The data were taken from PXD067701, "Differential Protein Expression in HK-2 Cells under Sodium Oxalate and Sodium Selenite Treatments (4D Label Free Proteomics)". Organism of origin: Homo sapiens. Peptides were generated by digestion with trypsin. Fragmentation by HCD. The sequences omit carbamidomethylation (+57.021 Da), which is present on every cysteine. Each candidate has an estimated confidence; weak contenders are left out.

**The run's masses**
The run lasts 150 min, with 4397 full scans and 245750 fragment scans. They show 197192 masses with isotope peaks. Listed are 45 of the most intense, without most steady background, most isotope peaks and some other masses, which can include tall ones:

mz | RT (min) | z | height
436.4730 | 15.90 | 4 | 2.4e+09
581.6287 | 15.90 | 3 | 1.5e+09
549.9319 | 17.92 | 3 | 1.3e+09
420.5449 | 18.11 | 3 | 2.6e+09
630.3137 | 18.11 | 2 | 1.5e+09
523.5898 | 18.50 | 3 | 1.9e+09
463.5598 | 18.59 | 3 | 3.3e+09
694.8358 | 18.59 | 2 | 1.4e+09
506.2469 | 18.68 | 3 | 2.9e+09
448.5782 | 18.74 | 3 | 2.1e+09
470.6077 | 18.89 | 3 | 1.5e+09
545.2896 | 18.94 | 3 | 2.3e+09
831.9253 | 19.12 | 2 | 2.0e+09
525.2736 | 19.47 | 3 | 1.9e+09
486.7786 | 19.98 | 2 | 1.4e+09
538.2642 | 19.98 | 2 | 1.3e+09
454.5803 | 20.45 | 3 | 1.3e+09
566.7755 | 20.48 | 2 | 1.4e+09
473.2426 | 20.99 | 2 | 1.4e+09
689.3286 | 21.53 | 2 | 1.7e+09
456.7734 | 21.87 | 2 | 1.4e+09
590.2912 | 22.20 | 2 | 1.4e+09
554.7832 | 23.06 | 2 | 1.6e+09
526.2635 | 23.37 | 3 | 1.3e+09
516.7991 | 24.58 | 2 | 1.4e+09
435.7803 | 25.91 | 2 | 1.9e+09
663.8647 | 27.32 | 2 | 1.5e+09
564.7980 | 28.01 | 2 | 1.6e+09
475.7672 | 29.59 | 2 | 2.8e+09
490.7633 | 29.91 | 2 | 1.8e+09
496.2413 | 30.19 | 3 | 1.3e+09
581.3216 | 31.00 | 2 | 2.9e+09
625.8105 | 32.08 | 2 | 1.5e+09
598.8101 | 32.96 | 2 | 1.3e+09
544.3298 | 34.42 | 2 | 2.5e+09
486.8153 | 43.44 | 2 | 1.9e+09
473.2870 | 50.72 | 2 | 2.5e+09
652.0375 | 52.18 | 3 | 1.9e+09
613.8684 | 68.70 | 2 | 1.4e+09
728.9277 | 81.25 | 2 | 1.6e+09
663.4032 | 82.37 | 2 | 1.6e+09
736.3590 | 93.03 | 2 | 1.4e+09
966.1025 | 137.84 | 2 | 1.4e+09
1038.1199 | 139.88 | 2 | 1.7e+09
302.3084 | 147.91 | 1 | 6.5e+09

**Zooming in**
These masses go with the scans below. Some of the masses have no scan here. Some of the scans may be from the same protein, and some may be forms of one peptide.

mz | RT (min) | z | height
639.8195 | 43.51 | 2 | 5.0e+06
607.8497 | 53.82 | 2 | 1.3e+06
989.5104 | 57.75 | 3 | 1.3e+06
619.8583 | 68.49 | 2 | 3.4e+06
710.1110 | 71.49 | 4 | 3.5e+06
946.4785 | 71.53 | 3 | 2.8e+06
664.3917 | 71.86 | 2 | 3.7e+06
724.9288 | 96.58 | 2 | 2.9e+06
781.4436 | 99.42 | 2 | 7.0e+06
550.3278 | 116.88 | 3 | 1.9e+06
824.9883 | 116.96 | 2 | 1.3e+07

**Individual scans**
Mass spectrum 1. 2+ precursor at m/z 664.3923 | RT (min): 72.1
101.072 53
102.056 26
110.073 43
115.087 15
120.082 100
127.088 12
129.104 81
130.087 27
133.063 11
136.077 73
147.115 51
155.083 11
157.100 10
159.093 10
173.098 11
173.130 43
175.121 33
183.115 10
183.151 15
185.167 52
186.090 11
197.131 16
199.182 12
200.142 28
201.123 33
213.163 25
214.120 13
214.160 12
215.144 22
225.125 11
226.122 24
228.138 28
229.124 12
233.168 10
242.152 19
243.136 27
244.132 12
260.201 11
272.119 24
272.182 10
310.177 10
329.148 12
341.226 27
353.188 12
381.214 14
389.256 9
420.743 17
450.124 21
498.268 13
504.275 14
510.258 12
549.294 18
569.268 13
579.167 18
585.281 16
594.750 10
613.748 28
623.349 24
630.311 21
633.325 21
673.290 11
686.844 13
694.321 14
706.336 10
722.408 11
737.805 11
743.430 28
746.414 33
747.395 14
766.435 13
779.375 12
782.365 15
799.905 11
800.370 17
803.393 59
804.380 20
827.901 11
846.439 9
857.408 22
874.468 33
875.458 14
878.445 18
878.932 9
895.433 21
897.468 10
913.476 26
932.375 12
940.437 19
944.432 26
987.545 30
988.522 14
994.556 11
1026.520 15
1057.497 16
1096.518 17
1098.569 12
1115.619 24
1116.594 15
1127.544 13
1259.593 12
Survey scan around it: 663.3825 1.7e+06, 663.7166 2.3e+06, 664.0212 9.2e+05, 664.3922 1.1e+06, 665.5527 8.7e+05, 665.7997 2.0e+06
Annotation:
m/z 175.121: y1
m/z 389.256: y3
m/z 504.275: y4
m/z 633.325: y5
m/z 746.414: y6
m/z 874.468: y7
m/z 987.545: y8
m/z 1115.619: y9
m/z 213.163: b2
m/z 341.226: b3
m/z 1098.569: y9-NH3
m/z 549.294: y9-H2O++
m/z 185.167: a2
m/z 101.072: immonium Q
m/z 102.056: immonium E
Proposed sequence: IVQLQIEDLTR
Chance of being right: 90%
From: Splicing factor 1 (SF1, Q15637)

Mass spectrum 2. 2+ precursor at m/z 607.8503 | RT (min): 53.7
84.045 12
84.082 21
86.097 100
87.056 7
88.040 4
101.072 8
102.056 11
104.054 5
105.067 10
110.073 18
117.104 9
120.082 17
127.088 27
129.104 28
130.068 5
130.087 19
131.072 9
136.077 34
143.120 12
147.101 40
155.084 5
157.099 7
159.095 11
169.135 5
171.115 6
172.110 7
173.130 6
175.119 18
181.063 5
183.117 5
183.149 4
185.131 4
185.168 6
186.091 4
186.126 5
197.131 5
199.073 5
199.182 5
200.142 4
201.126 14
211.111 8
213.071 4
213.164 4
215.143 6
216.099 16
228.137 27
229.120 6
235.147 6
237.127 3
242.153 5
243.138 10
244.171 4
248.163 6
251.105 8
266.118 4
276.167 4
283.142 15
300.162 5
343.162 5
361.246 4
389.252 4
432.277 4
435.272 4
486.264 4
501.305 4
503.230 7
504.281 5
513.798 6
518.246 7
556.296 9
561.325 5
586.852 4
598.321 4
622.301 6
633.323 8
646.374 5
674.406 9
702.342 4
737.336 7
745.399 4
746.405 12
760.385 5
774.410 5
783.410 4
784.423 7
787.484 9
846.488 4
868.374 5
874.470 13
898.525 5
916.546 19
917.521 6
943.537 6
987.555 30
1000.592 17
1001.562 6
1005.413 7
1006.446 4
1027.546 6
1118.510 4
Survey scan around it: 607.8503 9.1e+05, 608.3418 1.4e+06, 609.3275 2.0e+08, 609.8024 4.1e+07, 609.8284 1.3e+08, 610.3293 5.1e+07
Compared with scan 1, this peptide measures about 113.08 Da lighter. The peaks in common include that scan's y1, y3, y4, y5, y6, y7 and y8. Moved by the same mass: that scan's b3 to 228.137 (b2 here).
Annotation:
m/z 175.119: y1
m/z 276.167: y2
m/z 389.252: y3
m/z 504.281: y4
m/z 633.323: y5
m/z 746.405: y6
m/z 874.470: y7
m/z 987.555: y8
m/z 228.137: b2
m/z 486.264: y4-H2O
m/z 211.111: b2-NH3
m/z 200.142: a2
m/z 84.045: immonium E-H2O
m/z 86.097: immonium L/I
m/z 88.040: immonium D
m/z 101.072: immonium Q
m/z 102.056: immonium E
Proposed sequence: VQLQIEDLTR
Chance of being right: 99%
From: Splicing factor 1 (SF1, Q15637)

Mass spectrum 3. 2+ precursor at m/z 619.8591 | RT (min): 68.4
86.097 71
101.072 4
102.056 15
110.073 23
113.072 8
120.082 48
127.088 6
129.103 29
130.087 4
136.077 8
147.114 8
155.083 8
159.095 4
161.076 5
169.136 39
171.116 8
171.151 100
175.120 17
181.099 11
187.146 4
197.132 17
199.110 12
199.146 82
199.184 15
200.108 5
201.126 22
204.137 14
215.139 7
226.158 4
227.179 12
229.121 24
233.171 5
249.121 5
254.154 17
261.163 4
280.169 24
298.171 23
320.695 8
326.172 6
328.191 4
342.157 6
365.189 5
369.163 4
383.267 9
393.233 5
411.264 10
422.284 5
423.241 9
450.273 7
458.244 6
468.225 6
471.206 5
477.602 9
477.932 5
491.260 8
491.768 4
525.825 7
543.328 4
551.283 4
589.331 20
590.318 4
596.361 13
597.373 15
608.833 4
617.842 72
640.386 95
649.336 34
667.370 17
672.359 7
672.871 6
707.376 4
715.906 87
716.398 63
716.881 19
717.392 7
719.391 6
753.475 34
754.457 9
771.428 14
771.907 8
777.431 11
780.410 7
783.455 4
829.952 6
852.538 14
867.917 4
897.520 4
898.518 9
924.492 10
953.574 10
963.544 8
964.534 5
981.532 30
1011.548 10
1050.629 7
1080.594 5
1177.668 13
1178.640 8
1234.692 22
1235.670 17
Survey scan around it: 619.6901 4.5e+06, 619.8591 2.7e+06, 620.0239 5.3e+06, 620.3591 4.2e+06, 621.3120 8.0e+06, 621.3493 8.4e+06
Annotation:
m/z 175.120: y1
m/z 543.328: y5
m/z 640.386: y6
m/z 320.695: y6++
m/z 753.475: y7
m/z 852.538: y8
m/z 953.574: y9
m/z 1050.629: y10
m/z 525.825: y10++
m/z 963.544: b10
m/z 369.163: b4-H2O
m/z 468.225: b5-H2O
m/z 161.076: a2
m/z 86.097: immonium L/I
Proposed sequence: GMPTVIPPGLTR
Chance of being right: 99%
From: Splicing factor 1 (SF1, Q15637)

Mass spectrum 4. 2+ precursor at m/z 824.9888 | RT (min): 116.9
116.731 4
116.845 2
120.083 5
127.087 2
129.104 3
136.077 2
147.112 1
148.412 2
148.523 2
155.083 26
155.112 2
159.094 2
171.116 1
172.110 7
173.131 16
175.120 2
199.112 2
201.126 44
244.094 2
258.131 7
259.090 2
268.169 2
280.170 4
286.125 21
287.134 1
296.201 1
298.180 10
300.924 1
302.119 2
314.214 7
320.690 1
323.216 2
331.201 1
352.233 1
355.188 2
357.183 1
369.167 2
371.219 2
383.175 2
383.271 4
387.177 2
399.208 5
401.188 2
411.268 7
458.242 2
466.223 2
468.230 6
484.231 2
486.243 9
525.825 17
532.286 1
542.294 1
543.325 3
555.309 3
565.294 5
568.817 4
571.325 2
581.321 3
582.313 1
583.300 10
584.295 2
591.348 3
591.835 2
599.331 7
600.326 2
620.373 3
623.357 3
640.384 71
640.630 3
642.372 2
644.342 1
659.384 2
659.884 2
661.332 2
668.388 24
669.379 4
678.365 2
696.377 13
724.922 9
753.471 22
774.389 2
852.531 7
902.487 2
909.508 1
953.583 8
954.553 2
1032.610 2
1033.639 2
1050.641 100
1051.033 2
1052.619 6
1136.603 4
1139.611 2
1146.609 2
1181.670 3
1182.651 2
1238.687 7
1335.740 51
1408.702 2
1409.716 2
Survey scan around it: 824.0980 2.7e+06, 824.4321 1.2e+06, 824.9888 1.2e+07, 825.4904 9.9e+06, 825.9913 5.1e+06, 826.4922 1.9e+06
Against scan 3, this peptide measures about 410.26 Da heavier. Shared peaks include that scan's y1, y5, y6, y7, y8, y9, y10 and y10++.
Annotation:
m/z 175.120: y1
m/z 543.325: y5
m/z 640.384: y6
m/z 753.471: y7
m/z 852.531: y8
m/z 953.583: y9
m/z 1050.641: y10
m/z 525.825: y10++
m/z 1181.670: y11
m/z 591.348: y11++
m/z 1238.687: y12
m/z 1335.740: y13
m/z 668.388: y13++
m/z 724.922: y14++
m/z 201.126: b2
m/z 314.214: b3
m/z 411.268: b4
m/z 599.331: b6
m/z 696.377: b7
m/z 623.357: y6-NH3
m/z 1032.610: y10-H2O
m/z 659.384: y13-H2O++
m/z 296.201: b3-H2O
m/z 581.321: b6-H2O
m/z 678.365: b7-H2O
m/z 173.131: a2
m/z 383.271: a4
m/z 127.087: int(PG-CO)
m/z 155.083: int(PG)
m/z 268.169: int(IPG)
m/z 280.170: int(PTV-H2O)
m/z 286.125: int(PGM)
m/z 298.180: int(PTV)
m/z 383.175: int(PGMP)
m/z 399.208: int(IPGM)
m/z 583.300: int(PGMPTV)
m/z 659.884: y13-H2O++ isotope
Proposed sequence: TVIPGMPTVIPPGLTR
Chance of being right: 99%
From: Splicing factor 1 (SF1, Q15637)

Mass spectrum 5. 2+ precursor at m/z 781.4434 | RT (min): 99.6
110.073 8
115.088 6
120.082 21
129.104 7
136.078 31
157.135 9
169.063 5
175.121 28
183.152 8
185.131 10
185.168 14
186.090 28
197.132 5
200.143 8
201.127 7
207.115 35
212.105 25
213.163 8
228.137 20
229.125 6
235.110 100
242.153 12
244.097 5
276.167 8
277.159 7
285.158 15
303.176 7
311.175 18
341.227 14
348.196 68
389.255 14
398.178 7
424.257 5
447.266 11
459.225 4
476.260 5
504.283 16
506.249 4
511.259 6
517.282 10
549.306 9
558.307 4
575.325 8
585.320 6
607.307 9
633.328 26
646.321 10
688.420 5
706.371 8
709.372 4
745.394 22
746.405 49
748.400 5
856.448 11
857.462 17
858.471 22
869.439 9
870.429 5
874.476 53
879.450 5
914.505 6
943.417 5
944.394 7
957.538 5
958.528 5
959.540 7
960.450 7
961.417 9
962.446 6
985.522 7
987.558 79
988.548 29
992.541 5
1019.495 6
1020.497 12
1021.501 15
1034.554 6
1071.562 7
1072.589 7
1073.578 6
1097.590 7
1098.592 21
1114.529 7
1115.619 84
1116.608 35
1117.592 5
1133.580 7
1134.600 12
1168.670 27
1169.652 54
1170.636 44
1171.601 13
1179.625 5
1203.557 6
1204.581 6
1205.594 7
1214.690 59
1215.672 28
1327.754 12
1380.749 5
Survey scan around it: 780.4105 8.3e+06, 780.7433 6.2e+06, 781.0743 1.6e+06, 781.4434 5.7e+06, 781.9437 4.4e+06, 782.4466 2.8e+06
Against scan 1, this peptide measures about 234.10 Da heavier. Recurring here: scan 1's y1, y3, y4, y5, y6, y7, y8 and y9. Moved by the same mass: scan 1's b2 to 447.266 (b4 here), b3 to 575.325 (b5 here).
Annotation:
m/z 175.121: y1
m/z 276.167: y2
m/z 389.255: y3
m/z 504.283: y4
m/z 633.328: y5
m/z 746.405: y6
m/z 874.476: y7
m/z 987.558: y8
m/z 1115.619: y9
m/z 558.307: y9++
m/z 1214.690: y10
m/z 235.110: b2
m/z 348.196: b3
m/z 447.266: b4
m/z 575.325: b5
m/z 1098.592: y9-NH3
m/z 549.306: y9-H2O++
m/z 207.115: a2
m/z 185.168: int(IV-CO)
m/z 200.143: int(VQ-CO)
m/z 213.163: int(IV)
m/z 228.137: int(VQ)
m/z 242.153: int(QL)
m/z 277.159: int(YI)
m/z 136.078: immonium Y
Proposed sequence: AYIVQLQIEDLTR
Chance of being right: 99%
From: Splicing factor 1 (SF1, Q15637)
Further peaks fit a co-eluting peptide: GQVFDQNGNPLPNVIVEVQDR, 3+, precursor 780.08. Ions: b2 186.090, b3 285.158, y4 517.282, y5 646.321, y6 745.394, y7 858.471

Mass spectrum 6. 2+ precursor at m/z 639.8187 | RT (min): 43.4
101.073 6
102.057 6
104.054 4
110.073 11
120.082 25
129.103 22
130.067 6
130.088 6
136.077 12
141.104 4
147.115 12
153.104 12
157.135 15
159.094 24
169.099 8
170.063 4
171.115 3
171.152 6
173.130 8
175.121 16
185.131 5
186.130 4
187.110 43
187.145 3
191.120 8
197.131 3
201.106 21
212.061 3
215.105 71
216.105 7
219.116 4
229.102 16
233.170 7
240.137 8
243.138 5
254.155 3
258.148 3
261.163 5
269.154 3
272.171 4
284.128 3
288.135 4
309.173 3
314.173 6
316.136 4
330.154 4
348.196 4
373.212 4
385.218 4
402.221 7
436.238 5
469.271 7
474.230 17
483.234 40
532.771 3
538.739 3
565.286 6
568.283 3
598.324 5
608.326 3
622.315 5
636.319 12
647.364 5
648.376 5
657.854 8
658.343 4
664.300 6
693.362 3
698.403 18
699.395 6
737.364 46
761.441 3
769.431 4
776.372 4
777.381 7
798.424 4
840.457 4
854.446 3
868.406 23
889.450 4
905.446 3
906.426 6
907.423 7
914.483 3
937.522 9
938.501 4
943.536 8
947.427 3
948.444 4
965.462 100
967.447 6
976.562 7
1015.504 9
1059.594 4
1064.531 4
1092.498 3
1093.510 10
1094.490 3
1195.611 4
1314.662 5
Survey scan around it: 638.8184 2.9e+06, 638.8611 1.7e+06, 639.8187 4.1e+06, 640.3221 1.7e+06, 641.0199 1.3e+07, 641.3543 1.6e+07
Annotation:
m/z 175.121: y1
m/z 436.238: y3
m/z 565.286: y4
m/z 636.319: y5
m/z 737.364: y6
m/z 868.406: y7
m/z 965.462: y8
m/z 483.234: y8++
m/z 1064.531: y9
m/z 532.771: y9++
m/z 215.105: b2
m/z 314.173: b3
m/z 948.444: y8-NH3
m/z 474.230: y8-H2O++
m/z 187.110: a2
m/z 197.131: int(VP)
m/z 201.106: int(PM-CO)
m/z 229.102: int(PM)
m/z 330.154: int(PMT)
m/z 102.057: immonium E
m/z 104.054: immonium M
m/z 120.082: immonium F
Proposed sequence: DVVPMTAENFR
Chance of being right: 99%
From: Peptidyl-prolyl cis-trans isomerase E (PPIE, Q9UNP9)

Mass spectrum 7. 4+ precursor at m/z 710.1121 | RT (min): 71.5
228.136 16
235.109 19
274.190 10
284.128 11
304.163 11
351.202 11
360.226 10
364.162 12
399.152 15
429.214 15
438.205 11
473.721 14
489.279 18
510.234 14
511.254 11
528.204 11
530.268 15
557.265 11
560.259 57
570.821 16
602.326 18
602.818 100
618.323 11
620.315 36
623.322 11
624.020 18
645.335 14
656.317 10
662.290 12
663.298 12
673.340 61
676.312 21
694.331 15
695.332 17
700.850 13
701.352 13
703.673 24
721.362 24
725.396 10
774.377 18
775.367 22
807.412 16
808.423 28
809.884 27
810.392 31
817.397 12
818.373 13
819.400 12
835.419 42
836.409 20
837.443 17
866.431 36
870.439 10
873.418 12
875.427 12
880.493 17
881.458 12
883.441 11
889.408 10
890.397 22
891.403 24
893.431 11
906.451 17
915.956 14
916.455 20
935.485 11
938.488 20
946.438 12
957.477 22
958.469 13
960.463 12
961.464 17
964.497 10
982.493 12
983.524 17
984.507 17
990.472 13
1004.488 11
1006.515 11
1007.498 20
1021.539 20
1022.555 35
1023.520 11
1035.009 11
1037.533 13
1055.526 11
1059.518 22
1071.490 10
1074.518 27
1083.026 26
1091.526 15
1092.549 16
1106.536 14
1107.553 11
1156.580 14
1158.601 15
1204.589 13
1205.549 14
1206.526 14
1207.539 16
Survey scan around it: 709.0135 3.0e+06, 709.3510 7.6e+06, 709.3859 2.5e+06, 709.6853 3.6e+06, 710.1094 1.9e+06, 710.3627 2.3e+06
Annotation:
m/z 360.226: y3
m/z 489.279: y4
m/z 620.315: y5
m/z 721.362: y6
m/z 835.419: y7
m/z 906.451: y8
m/z 1007.498: y9
m/z 1106.536: y10
m/z 1083.026: y20++
m/z 429.214: b4
m/z 560.259: b5
m/z 673.340: b6
m/z 1071.490: b10
m/z 774.377: b14++
m/z 809.884: b15++
m/z 866.431: b16++
m/z 915.956: b17++
m/z 817.397: y7-H2O
m/z 818.373: y7-NH3
m/z 889.408: y8-NH3
m/z 990.472: y9-NH3
m/z 1074.518: y20-NH3++
m/z 284.128: b3-NH3
m/z 656.317: b6-NH3
m/z 810.392: b8-NH3
m/z 957.477: b18-H2O++
m/z 399.152: int(PGED)
m/z 916.455: b17++ isotope
Proposed sequence: KDGQMLPGEDEPLHALVTANTMENVK
Chance of being right: 90%
From: Splicing factor 1 (SF1, Q15637)
Further peaks fit a co-eluting peptide: HAVSDPSILDSLDLNEDER, 3+, precursor 709.02. Ions: y2 304.163, b5 510.234, y6 775.367, b8 807.412, y7 890.397, y10 1205.549

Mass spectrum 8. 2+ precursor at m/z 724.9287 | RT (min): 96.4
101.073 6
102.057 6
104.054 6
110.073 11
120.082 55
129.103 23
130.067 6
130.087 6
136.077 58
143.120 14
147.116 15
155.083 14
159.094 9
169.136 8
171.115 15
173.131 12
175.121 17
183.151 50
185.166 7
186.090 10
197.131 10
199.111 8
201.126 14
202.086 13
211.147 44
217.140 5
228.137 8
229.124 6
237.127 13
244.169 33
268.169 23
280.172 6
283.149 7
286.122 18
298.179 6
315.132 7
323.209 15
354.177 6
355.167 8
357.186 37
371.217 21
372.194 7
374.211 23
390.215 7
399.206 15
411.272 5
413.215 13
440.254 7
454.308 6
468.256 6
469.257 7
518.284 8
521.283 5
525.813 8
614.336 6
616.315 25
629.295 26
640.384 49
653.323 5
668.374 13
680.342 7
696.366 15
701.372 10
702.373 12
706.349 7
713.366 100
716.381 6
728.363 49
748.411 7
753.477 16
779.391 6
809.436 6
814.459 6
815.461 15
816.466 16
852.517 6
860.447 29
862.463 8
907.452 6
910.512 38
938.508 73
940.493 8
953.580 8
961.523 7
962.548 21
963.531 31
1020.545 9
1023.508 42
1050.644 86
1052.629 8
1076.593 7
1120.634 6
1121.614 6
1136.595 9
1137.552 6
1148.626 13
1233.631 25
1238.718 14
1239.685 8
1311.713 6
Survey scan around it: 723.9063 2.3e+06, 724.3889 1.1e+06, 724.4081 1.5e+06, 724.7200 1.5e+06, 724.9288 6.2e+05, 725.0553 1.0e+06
Against scan 4, this peptide measures about 200.12 Da lighter. Recurring here: scan 4's y1, y6, y8, y9, y10, y10++ and y13++. Moved by the same mass: scan 4's b4 to 211.147 (b2 here), b6 to 399.206 (b4 here).
Annotation:
m/z 175.121: y1
m/z 640.384: y6
m/z 852.517: y8
m/z 953.580: y9
m/z 1050.644: y10
m/z 525.813: y10++
m/z 668.374: y13++
m/z 211.147: b2
m/z 268.169: b3
m/z 399.206: b4
m/z 696.366: b7
m/z 183.151: a2
m/z 286.122: int(PGM)
m/z 298.179: int(PTV)
m/z 104.054: immonium M
Proposed sequence: IPGMPTVIPPGLTR
Chance of being right: 99%
From: Splicing factor 1 (SF1, Q15637)

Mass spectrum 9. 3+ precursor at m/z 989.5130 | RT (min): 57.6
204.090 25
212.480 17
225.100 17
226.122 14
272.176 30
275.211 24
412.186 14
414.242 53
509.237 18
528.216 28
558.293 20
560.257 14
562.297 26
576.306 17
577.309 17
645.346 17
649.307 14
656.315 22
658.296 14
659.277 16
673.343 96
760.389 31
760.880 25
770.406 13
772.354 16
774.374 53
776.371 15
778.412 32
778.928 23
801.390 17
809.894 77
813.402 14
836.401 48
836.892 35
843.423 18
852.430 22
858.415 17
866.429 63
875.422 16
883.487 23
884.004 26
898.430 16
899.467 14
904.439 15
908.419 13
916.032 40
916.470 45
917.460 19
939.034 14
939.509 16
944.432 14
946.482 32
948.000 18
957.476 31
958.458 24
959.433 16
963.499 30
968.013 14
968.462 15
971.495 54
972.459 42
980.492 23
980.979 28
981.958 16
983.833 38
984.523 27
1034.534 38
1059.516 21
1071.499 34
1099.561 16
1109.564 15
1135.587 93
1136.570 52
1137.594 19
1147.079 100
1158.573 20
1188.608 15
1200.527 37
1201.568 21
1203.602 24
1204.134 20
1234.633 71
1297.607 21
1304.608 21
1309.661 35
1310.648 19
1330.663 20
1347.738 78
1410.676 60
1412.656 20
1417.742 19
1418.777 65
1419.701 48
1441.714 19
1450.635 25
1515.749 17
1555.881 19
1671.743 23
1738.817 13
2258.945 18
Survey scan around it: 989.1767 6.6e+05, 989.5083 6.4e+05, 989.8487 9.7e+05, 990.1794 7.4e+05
Annotation:
m/z 275.211: y2
m/z 963.499: y8
m/z 1034.534: y9
m/z 1135.587: y10
m/z 1234.633: y11
m/z 1347.738: y12
m/z 1418.777: y13
m/z 778.412: y14++
m/z 883.487: y16++
m/z 948.000: y17++
m/z 1147.079: y21++
m/z 1203.602: y22++
m/z 560.257: b5
m/z 673.343: b6
m/z 770.406: b7
m/z 1071.499: b10
m/z 1200.527: b11
m/z 1297.607: b12
m/z 649.307: b12++
m/z 1410.676: b13
m/z 774.374: b14++
m/z 809.894: b15++
m/z 866.429: b16++
m/z 1109.564: b21++
m/z 946.482: y8-NH3
m/z 939.509: y17-NH3++
m/z 226.122: b2-H2O
m/z 412.186: b4-NH3
m/z 656.315: b6-NH3
m/z 957.476: b18-H2O++
m/z 645.346: a6
Proposed sequence: KDGQMLPGEDEPLHALVTANTMENVKK with an M+1 precursor
Chance of being right: 99%
From: Splicing factor 1 (SF1, Q15637)

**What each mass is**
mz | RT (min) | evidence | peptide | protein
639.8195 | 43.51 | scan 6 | DVVPMTAENFR | PPIE
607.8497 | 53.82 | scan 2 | VQLQIEDLTR | SF1
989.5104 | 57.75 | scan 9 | KDGQMLPGEDEPLHALVTANTMENVKK with an M+1 precursor | SF1
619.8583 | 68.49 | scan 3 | GMPTVIPPGLTR | SF1
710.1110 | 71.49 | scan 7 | KDGQMLPGEDEPLHALVTANTMENVK | SF1
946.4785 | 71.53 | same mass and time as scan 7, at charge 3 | KDGQMLPGEDEPLHALVTANTMENVK | SF1
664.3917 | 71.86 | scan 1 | IVQLQIEDLTR | SF1
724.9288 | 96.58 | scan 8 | IPGMPTVIPPGLTR | SF1
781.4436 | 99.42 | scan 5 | AYIVQLQIEDLTR | SF1
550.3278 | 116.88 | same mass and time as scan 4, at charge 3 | TVIPGMPTVIPPGLTR | SF1
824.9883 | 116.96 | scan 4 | TVIPGMPTVIPPGLTR | SF1

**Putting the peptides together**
- Scans 1, 2, 3, 4, 5, 7, 8 and 9: 8 peptides of Splicing factor 1 (SF1, Q15637). These scans cover residues 31-46, 51-63 and 191-217 of its 639 residues.